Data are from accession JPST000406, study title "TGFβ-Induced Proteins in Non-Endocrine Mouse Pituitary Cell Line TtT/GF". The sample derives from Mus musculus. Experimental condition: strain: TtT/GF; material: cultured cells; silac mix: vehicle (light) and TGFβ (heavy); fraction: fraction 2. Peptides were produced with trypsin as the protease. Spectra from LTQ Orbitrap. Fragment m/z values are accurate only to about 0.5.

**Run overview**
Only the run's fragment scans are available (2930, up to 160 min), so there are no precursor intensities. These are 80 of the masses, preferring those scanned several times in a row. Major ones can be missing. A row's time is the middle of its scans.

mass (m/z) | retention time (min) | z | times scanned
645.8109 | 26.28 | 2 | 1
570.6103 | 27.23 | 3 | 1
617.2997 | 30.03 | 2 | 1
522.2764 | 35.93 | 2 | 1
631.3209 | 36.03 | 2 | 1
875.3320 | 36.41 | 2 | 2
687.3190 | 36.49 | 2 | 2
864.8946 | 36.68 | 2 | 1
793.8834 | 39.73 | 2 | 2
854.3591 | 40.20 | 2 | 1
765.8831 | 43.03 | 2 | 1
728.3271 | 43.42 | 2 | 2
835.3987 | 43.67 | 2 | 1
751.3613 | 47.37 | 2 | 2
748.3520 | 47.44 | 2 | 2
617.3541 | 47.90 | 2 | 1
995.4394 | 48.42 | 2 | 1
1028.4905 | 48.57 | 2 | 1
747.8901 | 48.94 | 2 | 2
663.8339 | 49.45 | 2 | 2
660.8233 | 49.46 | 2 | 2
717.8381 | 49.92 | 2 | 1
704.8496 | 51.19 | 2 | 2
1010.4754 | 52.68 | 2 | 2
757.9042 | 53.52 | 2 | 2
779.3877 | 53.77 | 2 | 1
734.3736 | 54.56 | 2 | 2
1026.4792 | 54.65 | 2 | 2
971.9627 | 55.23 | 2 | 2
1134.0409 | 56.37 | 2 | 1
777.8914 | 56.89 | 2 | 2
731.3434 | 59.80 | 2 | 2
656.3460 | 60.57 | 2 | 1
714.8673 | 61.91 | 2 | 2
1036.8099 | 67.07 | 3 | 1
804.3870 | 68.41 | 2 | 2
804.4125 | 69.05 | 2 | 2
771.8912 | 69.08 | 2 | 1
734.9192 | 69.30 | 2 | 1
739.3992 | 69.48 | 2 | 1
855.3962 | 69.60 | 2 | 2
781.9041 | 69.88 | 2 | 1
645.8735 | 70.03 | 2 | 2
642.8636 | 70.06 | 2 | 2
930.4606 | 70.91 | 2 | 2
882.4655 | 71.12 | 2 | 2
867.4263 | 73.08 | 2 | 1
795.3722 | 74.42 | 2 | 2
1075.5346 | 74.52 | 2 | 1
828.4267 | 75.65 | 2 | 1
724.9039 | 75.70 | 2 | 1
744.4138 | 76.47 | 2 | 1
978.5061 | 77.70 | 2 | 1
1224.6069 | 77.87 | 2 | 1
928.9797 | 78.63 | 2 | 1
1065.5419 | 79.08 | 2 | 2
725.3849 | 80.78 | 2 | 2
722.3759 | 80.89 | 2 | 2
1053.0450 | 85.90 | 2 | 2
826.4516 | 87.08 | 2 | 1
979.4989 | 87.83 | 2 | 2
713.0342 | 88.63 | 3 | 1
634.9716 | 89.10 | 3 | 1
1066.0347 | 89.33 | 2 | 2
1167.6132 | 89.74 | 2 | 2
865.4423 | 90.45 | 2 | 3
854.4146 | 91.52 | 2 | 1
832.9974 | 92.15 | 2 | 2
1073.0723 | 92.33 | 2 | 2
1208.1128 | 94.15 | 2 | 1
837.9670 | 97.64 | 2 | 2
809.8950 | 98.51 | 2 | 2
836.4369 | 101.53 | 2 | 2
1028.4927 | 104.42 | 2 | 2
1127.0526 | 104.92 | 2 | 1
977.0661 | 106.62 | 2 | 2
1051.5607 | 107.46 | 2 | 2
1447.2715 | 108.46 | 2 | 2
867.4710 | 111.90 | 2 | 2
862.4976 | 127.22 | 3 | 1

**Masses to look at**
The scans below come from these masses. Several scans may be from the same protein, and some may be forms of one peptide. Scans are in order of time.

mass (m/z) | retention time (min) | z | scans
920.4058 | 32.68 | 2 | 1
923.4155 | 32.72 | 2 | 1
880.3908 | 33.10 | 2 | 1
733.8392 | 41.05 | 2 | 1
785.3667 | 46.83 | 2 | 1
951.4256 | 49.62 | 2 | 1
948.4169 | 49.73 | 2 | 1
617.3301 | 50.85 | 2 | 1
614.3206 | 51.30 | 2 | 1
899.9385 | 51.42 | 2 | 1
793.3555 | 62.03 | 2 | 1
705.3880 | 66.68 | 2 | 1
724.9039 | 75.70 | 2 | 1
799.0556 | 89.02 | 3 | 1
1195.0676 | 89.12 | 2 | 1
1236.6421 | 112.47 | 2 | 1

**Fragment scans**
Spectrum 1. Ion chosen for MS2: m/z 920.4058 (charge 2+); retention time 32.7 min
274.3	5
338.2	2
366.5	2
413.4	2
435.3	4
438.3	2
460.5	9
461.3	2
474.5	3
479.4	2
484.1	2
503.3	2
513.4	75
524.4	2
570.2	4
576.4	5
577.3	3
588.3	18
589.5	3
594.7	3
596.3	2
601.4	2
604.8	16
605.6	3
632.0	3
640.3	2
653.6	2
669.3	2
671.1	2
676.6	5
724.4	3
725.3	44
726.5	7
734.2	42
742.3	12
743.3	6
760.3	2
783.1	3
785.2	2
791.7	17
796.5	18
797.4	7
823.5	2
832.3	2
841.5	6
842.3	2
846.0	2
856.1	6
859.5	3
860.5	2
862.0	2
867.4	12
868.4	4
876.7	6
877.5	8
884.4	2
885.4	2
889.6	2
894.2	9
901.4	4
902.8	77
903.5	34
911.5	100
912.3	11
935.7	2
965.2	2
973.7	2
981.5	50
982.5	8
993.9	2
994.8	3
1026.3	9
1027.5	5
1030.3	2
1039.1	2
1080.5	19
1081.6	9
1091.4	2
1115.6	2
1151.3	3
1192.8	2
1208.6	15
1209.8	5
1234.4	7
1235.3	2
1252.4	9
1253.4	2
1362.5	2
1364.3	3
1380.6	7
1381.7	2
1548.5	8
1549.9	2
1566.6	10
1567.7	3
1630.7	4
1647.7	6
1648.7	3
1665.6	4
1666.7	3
Explained peaks:
588.3,y5
725.3,y6 +H
796.5,y7 +A
867.4,y8 +A
981.5,y9 +N
1080.5,y10 +V
576.4,y11++ +A
1208.6,y12 +G
604.8,y12++
734.2,y14++ +EE
791.7,y15++ +D
856.1,y16++ +E
760.3,b7
1252.4,b12
1380.6,b13 +Q
1566.6,b15 +GE
1665.6,b16 +V
570.2,y5-H2O
742.3,b7-H2O
1026.3,b10-H2O
1234.4,b12-H2O
1362.5,b13-H2O
1548.5,b15-H2O
1647.7,b16-H2O
911.5,p-H2O++
912.3,p-NH3++
589.5,y5 isotope
726.5,y6 isotope
743.3,b7-H2O isotope
797.4,y7 isotope
868.4,y8 isotope
982.5,y9 isotope
1081.6,y10 isotope
1209.8,y12 isotope
1235.3,b12-H2O isotope
1253.4,b12 isotope
1381.7,b13 isotope
1567.7,b15 isotope
1666.7,b16 isotope
First choice: EEDEEGAVNAAHQGEVR
Confidence: 99%
Source protein: Versican core protein (Vcan, E9PYH0)

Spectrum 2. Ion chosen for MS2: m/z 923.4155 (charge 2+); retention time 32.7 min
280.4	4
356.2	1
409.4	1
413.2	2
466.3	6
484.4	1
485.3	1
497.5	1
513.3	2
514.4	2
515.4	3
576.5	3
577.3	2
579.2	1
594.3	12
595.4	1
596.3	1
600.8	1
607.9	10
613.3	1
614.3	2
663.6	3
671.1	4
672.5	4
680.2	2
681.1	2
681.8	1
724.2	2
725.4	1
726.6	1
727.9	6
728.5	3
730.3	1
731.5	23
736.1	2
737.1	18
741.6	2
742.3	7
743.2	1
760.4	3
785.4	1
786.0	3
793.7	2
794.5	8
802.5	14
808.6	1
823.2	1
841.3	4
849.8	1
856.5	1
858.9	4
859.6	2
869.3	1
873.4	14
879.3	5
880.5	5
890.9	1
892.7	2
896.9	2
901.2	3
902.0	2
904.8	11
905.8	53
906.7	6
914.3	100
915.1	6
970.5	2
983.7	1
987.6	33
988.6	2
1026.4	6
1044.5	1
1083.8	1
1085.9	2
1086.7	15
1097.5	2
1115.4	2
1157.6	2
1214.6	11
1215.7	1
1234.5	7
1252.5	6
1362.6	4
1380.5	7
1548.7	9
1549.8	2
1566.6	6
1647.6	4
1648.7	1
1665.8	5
Relative to scan 1, this peptide measures about 6.02 Da heavier. Recurring here: scan 1's b7, b12, b13, b15 and b16. Moved by the same mass: scan 1's y5 to 594.3, y6 to 731.5, y7 to 802.5, y8 to 873.4, y9 to 987.6.
Explained peaks:
280.4,y2 +VR[Label:13C(6)]
466.3,y4 +GE
594.3,y5 +Q
731.5,y6 +H
802.5,y7 +A
873.4,y8 +A
987.6,y9 +N
1086.7,y10 +V
1214.6,y12 +GA
607.9,y12++
672.5,y13++ +E
737.1,y14++ +E
794.5,y15++ +D
858.9,y16++ +E
760.4,b7
1252.5,b12
1380.5,b13 +Q
1566.6,b15 +GE
1665.8,b16 +V
576.5,y5-H2O
970.5,y9-NH3
671.1,b6-H2O
742.3,b7-H2O
841.3,b8-H2O
1026.4,b10-H2O
1234.5,b12-H2O
1362.6,b13-H2O
1548.7,b15-H2O
1647.6,b16-H2O
914.3,p-H2O++
595.4,y5 isotope
743.2,b7-H2O isotope
988.6,y9 isotope
1215.7,y12 isotope
1549.8,b15-H2O isotope
First choice: EEDEEGAVNAAHQGEVR[Label:13C(6)]
Confidence: 99%
Source protein: Versican core protein (Vcan, E9PYH0)

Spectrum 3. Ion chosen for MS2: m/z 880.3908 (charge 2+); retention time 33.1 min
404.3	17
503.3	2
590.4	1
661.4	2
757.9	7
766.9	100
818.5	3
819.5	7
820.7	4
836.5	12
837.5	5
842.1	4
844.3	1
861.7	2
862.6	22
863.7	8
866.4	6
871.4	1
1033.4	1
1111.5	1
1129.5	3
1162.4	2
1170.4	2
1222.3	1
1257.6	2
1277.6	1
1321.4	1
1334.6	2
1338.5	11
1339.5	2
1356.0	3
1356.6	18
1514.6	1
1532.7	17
Explained peaks:
404.3,y3 +PC[Carbamidomethyl]K
503.3,y4 +V
661.4,y6 +AS
1162.4,y10
1532.7,y14
766.9,y14++
1257.6,b12
1356.6,b13 +V
757.9,y14-H2O++
1338.5,b13-H2O
First choice: VQPTGDENEEASVPC[Carbamidomethyl]K
Confidence: 99%
Source protein: Ribosomal oxygenase 2 (Riox2, Q8CD15)

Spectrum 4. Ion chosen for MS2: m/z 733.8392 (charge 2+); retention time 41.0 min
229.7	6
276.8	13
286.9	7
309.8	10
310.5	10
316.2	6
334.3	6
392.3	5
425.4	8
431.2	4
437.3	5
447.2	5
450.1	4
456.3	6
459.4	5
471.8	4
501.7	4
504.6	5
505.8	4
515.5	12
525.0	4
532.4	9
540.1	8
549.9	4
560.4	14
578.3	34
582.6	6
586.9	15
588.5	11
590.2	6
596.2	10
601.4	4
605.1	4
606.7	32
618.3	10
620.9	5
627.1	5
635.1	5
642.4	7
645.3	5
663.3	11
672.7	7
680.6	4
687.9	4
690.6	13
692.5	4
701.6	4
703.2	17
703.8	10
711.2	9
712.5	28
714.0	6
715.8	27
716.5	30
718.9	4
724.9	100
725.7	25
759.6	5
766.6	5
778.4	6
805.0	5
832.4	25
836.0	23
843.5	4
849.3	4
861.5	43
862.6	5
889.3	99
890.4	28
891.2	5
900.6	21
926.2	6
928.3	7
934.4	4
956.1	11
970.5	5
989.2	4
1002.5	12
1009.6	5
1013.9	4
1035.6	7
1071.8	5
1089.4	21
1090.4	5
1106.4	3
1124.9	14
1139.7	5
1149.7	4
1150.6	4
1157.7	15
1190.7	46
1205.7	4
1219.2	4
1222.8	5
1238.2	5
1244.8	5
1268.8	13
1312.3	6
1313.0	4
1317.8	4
Explained peaks:
425.4,y3 +DER[Label:13C(6)]
588.5,y4 +Y
703.2,y5 +D
832.4,y6 +E
889.3,y7 +G
1002.5,y8 +I
1089.4,y9 +S
1190.7,y10 +T
596.2,y10++
578.3,b5
1157.7,b10
586.9,y10-H2O++
447.2,b4-H2O
560.4,b5-H2O
861.5,b8-H2O
724.9,p-H2O++
862.6,b8-H2O isotope
890.4,y7 isotope
1090.4,y9 isotope
First choice: IYTSIGEDYDER[Label:13C(6)]
Confidence: 99%
Source protein: Prohibitin 1 (Phb1, P67778)

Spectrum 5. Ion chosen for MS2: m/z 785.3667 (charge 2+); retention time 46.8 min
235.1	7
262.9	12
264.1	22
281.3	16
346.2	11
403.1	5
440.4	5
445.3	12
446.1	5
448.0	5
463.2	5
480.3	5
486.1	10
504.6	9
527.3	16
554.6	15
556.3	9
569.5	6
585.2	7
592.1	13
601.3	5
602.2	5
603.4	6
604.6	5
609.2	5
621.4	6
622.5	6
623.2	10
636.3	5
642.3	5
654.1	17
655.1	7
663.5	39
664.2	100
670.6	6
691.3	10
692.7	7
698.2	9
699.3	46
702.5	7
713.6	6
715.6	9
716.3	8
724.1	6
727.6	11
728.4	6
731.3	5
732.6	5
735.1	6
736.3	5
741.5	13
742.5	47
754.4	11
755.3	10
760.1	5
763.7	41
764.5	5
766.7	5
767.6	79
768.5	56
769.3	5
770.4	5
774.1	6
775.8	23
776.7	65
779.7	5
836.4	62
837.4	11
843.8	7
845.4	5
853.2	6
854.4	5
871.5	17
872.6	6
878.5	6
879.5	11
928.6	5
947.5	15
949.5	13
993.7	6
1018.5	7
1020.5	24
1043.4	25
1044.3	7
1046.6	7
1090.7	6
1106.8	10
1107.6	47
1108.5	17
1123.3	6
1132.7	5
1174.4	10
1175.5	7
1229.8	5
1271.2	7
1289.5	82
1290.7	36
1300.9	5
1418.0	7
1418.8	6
Explained peaks:
281.3,y2 +QK[Label:13C(6)]
527.3,y4 +MD
642.3,y5 +D
699.3,y6 +G
836.4,y7 +H
949.5,y8 +L
1020.5,y9 +A
1107.6,y10 +S
554.6,y10++
463.2,b4
621.4,b6 +SA
871.5,b8 +LH
928.6,b9 +G
1043.4,b10 +D
1289.5,b12 +MD
264.1,y2-NH3
346.2,b3-H2O
445.3,b4-H2O
603.4,b6-H2O
716.3,b7-H2O
235.1,a2
776.7,p-H2O++
837.4,y7 isotope
872.6,b8 isotope
1044.3,b10 isotope
1108.5,y10 isotope
1290.7,b12 isotope
First choice: DFTVSALHGDMDQK[Label:13C(6)]
Confidence: 99%
Source protein: Eukaryotic initiation factor 4A-II (Eif4a2, P10630)

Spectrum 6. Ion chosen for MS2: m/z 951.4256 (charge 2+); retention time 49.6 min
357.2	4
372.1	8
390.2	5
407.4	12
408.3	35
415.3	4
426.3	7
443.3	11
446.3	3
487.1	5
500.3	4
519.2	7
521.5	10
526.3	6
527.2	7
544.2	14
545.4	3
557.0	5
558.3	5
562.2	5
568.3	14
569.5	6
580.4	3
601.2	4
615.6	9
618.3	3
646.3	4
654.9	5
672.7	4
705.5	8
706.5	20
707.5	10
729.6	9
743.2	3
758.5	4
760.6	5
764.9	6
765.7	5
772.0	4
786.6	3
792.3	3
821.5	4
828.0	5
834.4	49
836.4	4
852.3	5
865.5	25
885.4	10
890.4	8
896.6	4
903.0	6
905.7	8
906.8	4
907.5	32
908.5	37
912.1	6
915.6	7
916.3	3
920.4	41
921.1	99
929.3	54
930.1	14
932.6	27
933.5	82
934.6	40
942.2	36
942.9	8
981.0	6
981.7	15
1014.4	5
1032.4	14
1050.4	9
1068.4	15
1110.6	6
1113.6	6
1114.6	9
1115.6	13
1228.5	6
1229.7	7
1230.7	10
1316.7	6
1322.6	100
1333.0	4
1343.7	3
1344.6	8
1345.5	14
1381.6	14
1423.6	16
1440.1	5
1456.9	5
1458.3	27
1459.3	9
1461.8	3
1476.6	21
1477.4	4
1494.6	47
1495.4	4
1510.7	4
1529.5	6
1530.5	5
Explained peaks:
408.3,y4
521.5,y5 +I
834.4,y8 +PTD
981.7,y9 +F
1110.6,y10 +E
1322.6,y12 +PD
1423.6,y13 +T
1510.7,y14 +S
580.4,b6
792.3,b8 +PD
921.1,b9 +E
1068.4,b10 +F
1381.6,b13 +PTD
1494.6,b14 +I
390.2,y4-H2O
618.3,y6-H2O
562.2,b6-H2O
1050.4,b10-H2O
1476.6,b14-H2O
942.2,p-H2O++
1477.4,b14-H2O isotope
1495.4,b14 isotope
First choice: SC[Carbamidomethyl]GSSTPDEFPTDIPGTK[Label:13C(6)]
Confidence: 99%
Source protein: Eukaryotic translation initiation factor 2 subunit 3, X-linked (Eif2s3x, Q9Z0N1)

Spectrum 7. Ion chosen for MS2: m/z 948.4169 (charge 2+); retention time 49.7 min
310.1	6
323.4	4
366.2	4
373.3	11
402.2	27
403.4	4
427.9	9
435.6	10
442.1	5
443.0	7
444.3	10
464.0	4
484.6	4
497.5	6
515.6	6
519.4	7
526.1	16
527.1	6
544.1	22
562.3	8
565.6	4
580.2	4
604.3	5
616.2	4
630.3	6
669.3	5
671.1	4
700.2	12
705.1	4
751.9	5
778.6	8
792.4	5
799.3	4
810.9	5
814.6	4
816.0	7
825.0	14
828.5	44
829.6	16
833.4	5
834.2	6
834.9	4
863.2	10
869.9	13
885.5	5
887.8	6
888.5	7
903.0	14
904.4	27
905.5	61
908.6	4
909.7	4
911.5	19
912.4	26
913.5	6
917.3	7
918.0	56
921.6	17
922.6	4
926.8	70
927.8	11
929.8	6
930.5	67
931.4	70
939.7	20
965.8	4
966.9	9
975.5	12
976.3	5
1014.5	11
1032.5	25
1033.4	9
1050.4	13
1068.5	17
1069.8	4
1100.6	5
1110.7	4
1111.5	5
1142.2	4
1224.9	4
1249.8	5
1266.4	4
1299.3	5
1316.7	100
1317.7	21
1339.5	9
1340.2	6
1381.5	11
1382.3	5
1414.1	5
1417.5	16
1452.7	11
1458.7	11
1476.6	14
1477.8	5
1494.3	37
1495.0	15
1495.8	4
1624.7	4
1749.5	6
Against scan 6, this peptide measures about 6.02 Da lighter. Shared peaks include that scan's b6, b8, b10 and b13. Moved by the same mass: that scan's y4 to 402.2, y8 to 828.5, y9 to 975.5, y12 to 1316.7, y13 to 1417.5.
Explained peaks:
402.2,y4
630.3,y6 +DI
828.5,y8 +PT
975.5,y9 +F
1316.7,y12 +PDE
1417.5,y13 +T
825.0,y16++ +GSS
580.2,b6
792.4,b8 +PD
1068.5,b10 +EF
1266.4,b12 +PT
1381.5,b13 +D
562.3,b6-H2O
1050.4,b10-H2O
1476.6,b14-H2O
939.7,p-H2O++
403.4,y4 isotope
829.6,y8 isotope
976.3,y9 isotope
1317.7,y12 isotope
1477.8,b14-H2O isotope
First choice: SC[Carbamidomethyl]GSSTPDEFPTDIPGTK
Confidence: 99%
Source protein: Eukaryotic translation initiation factor 2 subunit 3, X-linked (Eif2s3x, Q9Z0N1)

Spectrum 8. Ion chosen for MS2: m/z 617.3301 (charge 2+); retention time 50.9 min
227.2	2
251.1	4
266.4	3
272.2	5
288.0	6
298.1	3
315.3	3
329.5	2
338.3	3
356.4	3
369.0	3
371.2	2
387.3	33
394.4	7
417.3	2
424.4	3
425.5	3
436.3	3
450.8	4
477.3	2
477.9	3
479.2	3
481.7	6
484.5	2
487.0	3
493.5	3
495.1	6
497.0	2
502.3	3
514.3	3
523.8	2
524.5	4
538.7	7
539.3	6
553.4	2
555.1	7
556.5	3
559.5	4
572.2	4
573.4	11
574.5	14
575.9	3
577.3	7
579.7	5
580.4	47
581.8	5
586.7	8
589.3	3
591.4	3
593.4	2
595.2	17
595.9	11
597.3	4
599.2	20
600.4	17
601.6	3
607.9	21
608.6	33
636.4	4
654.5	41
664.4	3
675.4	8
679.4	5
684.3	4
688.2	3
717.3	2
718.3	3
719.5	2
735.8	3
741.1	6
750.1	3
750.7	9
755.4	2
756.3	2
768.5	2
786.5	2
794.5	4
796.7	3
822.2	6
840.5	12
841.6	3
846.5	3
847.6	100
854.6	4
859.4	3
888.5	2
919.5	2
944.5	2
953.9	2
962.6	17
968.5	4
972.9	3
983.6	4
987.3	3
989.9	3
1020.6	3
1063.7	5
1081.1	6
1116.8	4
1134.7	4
Explained peaks:
266.4,y2 +LK[Label:13C(6)]
394.4,y3 +Q
580.4,y4 +W
750.7,y6 +AV
847.6,y7 +P
962.6,y8 +D
1134.7,y10 +GD
272.2,b3 +VGD
387.3,b4 +D
654.5,b7 +PAV
840.5,b8 +W
968.5,b9 +Q
636.4,b7-H2O
1063.7,b10-H2O
608.6,p-H2O++
841.6,b8 isotope
First choice: VGDDPAVWQLK[Label:13C(6)]
Confidence: 99%
Source protein: Talin-1 (Tln1, P26039)

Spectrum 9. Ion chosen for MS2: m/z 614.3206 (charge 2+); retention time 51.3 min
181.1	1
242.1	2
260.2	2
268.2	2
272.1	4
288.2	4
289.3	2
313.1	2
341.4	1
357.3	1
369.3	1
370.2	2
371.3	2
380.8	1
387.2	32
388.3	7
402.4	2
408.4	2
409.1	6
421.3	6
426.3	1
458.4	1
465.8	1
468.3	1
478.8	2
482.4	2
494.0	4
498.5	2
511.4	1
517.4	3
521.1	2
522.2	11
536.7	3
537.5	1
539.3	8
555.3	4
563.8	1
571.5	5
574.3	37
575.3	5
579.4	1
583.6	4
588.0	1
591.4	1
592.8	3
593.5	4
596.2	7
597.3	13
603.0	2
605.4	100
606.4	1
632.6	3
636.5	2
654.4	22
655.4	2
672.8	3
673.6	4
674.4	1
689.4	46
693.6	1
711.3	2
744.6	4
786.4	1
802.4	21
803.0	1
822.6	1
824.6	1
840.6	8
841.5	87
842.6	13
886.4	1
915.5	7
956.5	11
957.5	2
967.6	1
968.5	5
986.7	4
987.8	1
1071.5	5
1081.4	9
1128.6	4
Relative to scan 8, the neutral mass is about 6.02 Da lighter. Recurring here: that scan's b3, b4, b7, b8 and b9. Shifted by that mass: scan 8's y2 to 260.2, y4 to 574.3, y6 to 744.6, y7 to 841.5, y8 to 956.5.
Explained peaks:
260.2,y2 +LK
574.3,y4 +WQ
673.6,y5 +V
744.6,y6 +A
841.5,y7 +P
421.3,y7++
956.5,y8 +D
478.8,y8++
1071.5,y9 +D
1128.6,y10 +G
272.1,b3 +VGD
387.2,b4 +D
555.3,b6 +PA
654.4,b7 +V
840.6,b8 +W
968.5,b9 +Q
1081.4,b10 +L
605.4,p-H2O++
575.3,y4 isotope
674.4,y5 isotope
842.6,y7 isotope
957.5,y8 isotope
First choice: VGDDPAVWQLK
Confidence: 99%
Source protein: Talin-1 (Tln1, P26039)

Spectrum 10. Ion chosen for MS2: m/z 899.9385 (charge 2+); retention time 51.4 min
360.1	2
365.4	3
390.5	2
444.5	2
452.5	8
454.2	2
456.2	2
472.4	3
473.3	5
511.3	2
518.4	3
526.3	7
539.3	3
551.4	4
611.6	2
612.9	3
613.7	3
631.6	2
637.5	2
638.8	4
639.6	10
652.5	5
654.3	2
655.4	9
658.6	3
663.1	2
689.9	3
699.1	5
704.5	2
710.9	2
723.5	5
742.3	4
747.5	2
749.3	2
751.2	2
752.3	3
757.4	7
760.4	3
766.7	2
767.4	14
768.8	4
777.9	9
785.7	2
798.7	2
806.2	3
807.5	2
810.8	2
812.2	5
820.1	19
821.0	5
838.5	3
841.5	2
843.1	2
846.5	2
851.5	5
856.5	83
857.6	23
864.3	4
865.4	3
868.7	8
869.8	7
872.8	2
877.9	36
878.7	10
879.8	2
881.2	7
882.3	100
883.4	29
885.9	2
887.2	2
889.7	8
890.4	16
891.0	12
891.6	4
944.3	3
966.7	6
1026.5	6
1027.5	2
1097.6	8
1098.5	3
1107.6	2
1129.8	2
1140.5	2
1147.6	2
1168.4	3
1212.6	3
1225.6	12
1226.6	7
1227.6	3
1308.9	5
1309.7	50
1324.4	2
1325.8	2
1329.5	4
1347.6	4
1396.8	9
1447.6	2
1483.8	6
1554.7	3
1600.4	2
Explained peaks:
365.4,y3 +ALR[Label:13C(6)]
452.5,y4 +S
551.4,y5 +V
652.5,y6 +T
723.5,y7 +A
851.5,y8 +Q
1097.6,y10 +MD
1212.6,y11 +D
1309.7,y12 +P
655.4,y12++
1396.8,y13 +S
699.1,y13++
1483.8,y14 +S
1554.7,y15 +A
777.9,y15++
1147.6,b11
1347.6,b13 +TV
472.4,b5-H2O
1329.5,b13-H2O
891.0,p-H2O++
1098.5,y10 isotope
First choice: IMASSPDMDQATVSALR[Label:13C(6)]
Confidence: 99%
Source protein: Pyrroline-5-carboxylate reductase 1, mitochondrial (Pycr1, Q922W5)

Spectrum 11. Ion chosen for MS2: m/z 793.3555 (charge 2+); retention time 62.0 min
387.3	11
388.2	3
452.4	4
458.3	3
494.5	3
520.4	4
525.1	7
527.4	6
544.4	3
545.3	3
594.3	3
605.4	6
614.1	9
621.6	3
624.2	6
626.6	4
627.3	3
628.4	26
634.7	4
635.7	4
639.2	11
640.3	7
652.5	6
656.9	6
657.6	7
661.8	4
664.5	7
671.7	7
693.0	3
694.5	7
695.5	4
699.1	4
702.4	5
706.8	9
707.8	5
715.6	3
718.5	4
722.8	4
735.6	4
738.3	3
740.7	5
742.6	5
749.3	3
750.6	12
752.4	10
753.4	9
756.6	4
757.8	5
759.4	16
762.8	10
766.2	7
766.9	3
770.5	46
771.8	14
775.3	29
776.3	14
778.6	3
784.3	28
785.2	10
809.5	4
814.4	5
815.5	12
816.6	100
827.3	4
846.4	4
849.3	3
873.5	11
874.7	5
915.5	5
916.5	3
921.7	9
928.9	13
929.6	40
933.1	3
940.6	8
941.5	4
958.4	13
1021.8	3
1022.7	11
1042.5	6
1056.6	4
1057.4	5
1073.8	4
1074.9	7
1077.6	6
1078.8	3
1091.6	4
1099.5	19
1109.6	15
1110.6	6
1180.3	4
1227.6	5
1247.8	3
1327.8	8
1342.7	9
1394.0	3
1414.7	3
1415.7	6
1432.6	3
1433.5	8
Explained peaks:
628.4,y5
759.4,y6 +M
816.6,y7 +G
929.6,y8 +L
1099.5,y10 +GL
1227.6,y11 +Q
1342.7,y12 +D
544.4,b5
657.6,b6 +L
770.5,b7 +L
958.4,b9 +GM
527.4,b5-NH3
639.2,b6-H2O
752.4,b7-H2O
809.5,b8-H2O
940.6,b9-H2O
1415.7,b13-H2O
784.3,p-H2O++
First choice: GWDQGLLGMC[Carbamidomethyl]EGEK[Label:13C(6)]
Confidence: 99%
Source protein: Peptidyl-prolyl cis-trans isomerase FKBP2 (Fkbp2, P45878)

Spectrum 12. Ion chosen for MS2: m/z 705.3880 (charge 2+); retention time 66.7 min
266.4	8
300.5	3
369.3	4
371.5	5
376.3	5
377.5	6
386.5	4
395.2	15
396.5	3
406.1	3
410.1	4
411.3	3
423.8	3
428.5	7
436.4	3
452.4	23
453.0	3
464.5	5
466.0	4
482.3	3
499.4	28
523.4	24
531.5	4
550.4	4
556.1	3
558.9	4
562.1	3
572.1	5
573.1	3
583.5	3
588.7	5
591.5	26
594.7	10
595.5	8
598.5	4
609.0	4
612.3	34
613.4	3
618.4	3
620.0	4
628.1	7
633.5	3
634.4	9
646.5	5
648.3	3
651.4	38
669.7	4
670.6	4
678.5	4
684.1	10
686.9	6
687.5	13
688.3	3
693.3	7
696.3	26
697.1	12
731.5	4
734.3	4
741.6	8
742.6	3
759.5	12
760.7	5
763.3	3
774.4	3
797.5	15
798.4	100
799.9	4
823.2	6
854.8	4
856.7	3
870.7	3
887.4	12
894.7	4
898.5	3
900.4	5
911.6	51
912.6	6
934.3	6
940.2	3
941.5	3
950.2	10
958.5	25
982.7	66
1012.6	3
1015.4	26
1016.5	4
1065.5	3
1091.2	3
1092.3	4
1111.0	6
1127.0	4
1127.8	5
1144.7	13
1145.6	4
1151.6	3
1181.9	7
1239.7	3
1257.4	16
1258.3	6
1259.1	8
Explained peaks:
499.4,y4
612.3,y5 +L
741.6,y6 +E
598.5,b5
798.4,b7 +AE
911.6,b8 +L
482.3,y4-NH3
452.4,b4-H2O
651.4,b6-H2O
1239.7,b11-H2O
696.3,p-H2O++
613.4,y5 isotope
742.6,y6 isotope
912.6,b8 isotope
First choice: INELQAELQAFK[Label:13C(6)]
Confidence: 95%
Source protein: Protein diaphanous homolog 3 (Diaph3, Q9Z207)

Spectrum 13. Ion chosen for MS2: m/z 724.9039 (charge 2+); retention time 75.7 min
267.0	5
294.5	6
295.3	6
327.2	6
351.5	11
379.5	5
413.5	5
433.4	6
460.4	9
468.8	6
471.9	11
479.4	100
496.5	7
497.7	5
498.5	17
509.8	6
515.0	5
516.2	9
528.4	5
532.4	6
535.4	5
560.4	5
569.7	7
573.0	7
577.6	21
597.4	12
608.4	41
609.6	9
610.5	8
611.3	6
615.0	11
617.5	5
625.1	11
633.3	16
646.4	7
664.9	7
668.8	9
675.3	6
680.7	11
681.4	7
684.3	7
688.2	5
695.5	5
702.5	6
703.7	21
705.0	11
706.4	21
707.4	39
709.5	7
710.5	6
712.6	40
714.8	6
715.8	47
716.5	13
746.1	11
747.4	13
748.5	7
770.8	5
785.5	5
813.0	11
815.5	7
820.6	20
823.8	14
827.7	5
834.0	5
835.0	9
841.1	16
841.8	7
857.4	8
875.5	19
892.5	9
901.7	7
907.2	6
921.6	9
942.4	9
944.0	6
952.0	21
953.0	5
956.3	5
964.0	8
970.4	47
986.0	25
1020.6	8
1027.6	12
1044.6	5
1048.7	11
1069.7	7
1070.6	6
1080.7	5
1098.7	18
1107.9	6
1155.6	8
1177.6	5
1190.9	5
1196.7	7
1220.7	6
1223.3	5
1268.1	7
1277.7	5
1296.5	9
Explained peaks:
294.5,y2 +LR[Label:13C(6)]
351.5,y3 +G
479.4,y5 +GA
608.4,y6 +E
820.6,y8 +VL
1048.7,y10 +DL
1177.6,y11 +E
625.1,y12++ +A
668.8,y13++ +S
516.2,b5
970.4,b9
1027.6,b10 +G
1098.7,b11 +A
1155.6,b12 +G
1080.7,b11-H2O
715.8,p-H2O++
609.6,y6 isotope
First choice: LSAEDLVLEGAGLR[Label:13C(6)]
Confidence: 98%
Source protein: Laminin subunit gamma-1 (Lamc1, P02468)

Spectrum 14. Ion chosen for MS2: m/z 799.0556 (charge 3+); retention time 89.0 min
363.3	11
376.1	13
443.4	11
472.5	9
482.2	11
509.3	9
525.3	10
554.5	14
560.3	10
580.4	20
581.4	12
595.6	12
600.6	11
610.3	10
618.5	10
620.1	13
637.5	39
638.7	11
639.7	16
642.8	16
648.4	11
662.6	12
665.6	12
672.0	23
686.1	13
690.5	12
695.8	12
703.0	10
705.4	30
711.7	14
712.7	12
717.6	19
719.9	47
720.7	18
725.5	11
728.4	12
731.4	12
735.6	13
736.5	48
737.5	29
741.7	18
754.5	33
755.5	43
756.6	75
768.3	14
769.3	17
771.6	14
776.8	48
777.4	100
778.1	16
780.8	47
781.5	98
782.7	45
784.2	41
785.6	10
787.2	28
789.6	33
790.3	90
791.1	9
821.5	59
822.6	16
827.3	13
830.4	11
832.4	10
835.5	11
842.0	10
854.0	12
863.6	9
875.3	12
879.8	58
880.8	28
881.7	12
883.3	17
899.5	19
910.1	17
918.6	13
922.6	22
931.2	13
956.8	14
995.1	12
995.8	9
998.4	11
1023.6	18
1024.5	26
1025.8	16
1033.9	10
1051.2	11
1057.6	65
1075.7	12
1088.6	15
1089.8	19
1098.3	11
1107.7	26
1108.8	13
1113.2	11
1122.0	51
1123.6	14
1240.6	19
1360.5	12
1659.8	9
Explained peaks:
509.3,y4
637.5,y5 +Q
736.5,y6 +V
835.5,y7 +V
922.6,y8 +S
918.6,y17++
998.4,y18++ +C[Carbamidomethyl]
1033.9,y19++ +A
560.3,b5
827.3,b8 +GPL
1360.5,b13
780.8,b15++ +LS
1659.8,b16 +V
830.4,b16++
879.8,b17++ +V
1057.6,b20++ +QNL
1122.0,b21++ +E
821.5,b16-H2O++
1113.2,b21-H2O++
First choice: AQEAC[Carbamidomethyl]GPLEMDSALSVVQNLEK[Label:13C(6)]
Confidence: 99%
Source protein: Talin-1 (Tln1, P26039)

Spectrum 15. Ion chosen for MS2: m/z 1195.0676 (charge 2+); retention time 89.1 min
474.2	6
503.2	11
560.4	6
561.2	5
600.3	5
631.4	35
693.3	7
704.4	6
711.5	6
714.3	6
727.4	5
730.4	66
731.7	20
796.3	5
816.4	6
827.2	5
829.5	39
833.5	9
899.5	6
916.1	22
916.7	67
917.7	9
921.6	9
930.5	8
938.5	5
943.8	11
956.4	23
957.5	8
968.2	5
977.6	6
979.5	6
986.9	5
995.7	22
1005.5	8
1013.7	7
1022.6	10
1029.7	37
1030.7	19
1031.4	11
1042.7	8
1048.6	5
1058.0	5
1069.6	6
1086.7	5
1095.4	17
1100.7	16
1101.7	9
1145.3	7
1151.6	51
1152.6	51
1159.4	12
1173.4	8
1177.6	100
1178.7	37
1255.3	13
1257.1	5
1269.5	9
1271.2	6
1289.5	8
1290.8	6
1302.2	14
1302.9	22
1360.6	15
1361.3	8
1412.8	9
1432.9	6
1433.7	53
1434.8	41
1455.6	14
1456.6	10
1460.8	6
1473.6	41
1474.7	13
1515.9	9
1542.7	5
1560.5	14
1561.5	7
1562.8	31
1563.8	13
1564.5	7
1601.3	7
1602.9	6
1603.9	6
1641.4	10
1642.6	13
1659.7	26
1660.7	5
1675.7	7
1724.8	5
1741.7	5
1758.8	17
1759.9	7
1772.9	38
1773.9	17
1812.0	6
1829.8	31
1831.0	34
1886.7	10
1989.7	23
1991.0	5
Relative to scan 14, this peptide measures about 6.02 Da lighter. The peaks in common include scan 14's b13 and b16. Moved by the same mass, divided by the ion's charge: that scan's y4 to 503.2, y5 to 631.4, y6 to 730.4, y7 to 829.5, y18++ to 995.7.
Explained peaks:
503.2,y4
631.4,y5 +Q
730.4,y6 +V
829.5,y7 +V
1029.7,y9 +LS
1100.7,y10 +A
1433.7,y13 +MDS
1562.8,y14 +E
1772.9,y16 +PL
1829.8,y17 +G
995.7,y18++ +C[Carbamidomethyl]
1031.4,y19++ +A
1095.4,y20++ +E
714.3,b7
956.4,b9 +LE
1289.5,b12 +MDS
1360.6,b13 +A
1473.6,b14 +L
1659.7,b16 +SV
1758.8,b17 +V
899.5,y8-NH3
1812.0,y17-H2O
600.3,b6-NH3
938.5,b9-H2O
1455.6,b14-H2O
1542.7,b15-H2O
1642.6,b16-NH3
1741.7,b17-NH3
957.5,b9 isotope
1030.7,y9 isotope
1101.7,y10 isotope
1434.8,y13 isotope
1474.7,b14 isotope
1563.8,y14 isotope
1660.7,b16 isotope
1759.9,b17 isotope
1773.9,y16 isotope
1831.0,y17 isotope
First choice: AQEAC[Carbamidomethyl]GPLEMDSALSVVQNLEK
Confidence: 99%
Source protein: Talin-1 (Tln1, P26039)

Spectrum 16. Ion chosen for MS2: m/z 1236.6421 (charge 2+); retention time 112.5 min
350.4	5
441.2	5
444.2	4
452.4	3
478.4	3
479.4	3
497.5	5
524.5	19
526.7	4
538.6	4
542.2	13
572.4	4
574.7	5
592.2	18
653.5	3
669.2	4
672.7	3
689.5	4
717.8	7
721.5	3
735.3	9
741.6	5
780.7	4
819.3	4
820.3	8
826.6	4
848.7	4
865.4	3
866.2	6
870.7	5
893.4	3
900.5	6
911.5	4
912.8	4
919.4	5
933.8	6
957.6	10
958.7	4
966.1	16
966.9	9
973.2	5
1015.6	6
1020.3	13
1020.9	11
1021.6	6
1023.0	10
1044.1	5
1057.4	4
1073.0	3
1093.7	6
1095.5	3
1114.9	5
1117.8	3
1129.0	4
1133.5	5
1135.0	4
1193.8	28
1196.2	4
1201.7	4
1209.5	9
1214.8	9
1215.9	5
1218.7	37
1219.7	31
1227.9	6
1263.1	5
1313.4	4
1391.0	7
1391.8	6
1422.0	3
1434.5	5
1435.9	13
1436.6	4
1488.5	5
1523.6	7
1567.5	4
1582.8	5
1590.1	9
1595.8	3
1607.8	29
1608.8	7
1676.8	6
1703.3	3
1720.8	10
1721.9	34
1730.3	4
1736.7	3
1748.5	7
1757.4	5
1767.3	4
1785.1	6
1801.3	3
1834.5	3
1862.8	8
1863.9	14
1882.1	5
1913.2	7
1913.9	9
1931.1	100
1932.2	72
Explained peaks:
592.2,y4
820.3,y6 +LD
1020.3,y8 +SL
1133.5,y9 +L
1391.8,y11 +EE
1607.8,y13 +SE
1720.8,y14 +L
1931.1,y16 +PI
966.1,y16++
1015.6,y17++ +V
1044.1,y18++ +G
542.2,b6
865.4,b9 +PIL
1913.9,y16-NH3
735.3,b8-NH3
1863.9,b18-NH3
1608.8,y13 isotope
1932.2,y16 isotope
First choice: QGLSGVPILSEEELSLLDEFYK[Label:13C(6)]
Confidence: 99%
Source protein: Caprin-1 (Caprin1, Q60865)

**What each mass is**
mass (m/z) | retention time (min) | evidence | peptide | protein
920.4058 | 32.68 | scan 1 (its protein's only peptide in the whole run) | EEDEEGAVNAAHQGEVR | Vcan (rests on one peptide)
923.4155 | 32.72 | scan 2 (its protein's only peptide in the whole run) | EEDEEGAVNAAHQGEVR[Label:13C(6)] | Vcan (rests on one peptide)
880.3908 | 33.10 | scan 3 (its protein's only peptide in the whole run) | VQPTGDENEEASVPC[Carbamidomethyl]K | Riox2 (rests on one peptide)
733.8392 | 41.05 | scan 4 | IYTSIGEDYDER[Label:13C(6)] | Phb1
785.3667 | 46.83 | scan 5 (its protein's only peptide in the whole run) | DFTVSALHGDMDQK[Label:13C(6)] | Eif4a2 (rests on one peptide)
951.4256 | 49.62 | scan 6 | SC[Carbamidomethyl]GSSTPDEFPTDIPGTK[Label:13C(6)] | Eif2s3x
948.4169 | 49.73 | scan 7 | SC[Carbamidomethyl]GSSTPDEFPTDIPGTK | Eif2s3x
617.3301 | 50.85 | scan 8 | VGDDPAVWQLK[Label:13C(6)] | Tln1
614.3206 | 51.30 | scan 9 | VGDDPAVWQLK | Tln1
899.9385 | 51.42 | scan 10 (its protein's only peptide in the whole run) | IMASSPDMDQATVSALR[Label:13C(6)] | Pycr1 (rests on one peptide)
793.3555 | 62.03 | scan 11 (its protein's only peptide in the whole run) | GWDQGLLGMC[Carbamidomethyl]EGEK[Label:13C(6)] | Fkbp2 (rests on one peptide)
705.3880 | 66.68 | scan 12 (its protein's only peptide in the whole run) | INELQAELQAFK[Label:13C(6)] | Diaph3 (rests on one peptide)
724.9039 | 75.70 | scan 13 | LSAEDLVLEGAGLR[Label:13C(6)] | Lamc1
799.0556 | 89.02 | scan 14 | AQEAC[Carbamidomethyl]GPLEMDSALSVVQNLEK[Label:13C(6)] | Tln1
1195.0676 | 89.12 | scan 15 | AQEAC[Carbamidomethyl]GPLEMDSALSVVQNLEK | Tln1
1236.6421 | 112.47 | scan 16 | QGLSGVPILSEEELSLLDEFYK[Label:13C(6)] | Caprin1

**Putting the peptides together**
- Scans 8, 9, 14 and 15: 2 peptides of Talin-1 (Tln1, P26039). These scans cover residues 1041-1062 and 2105-2115 of its 2541 residues.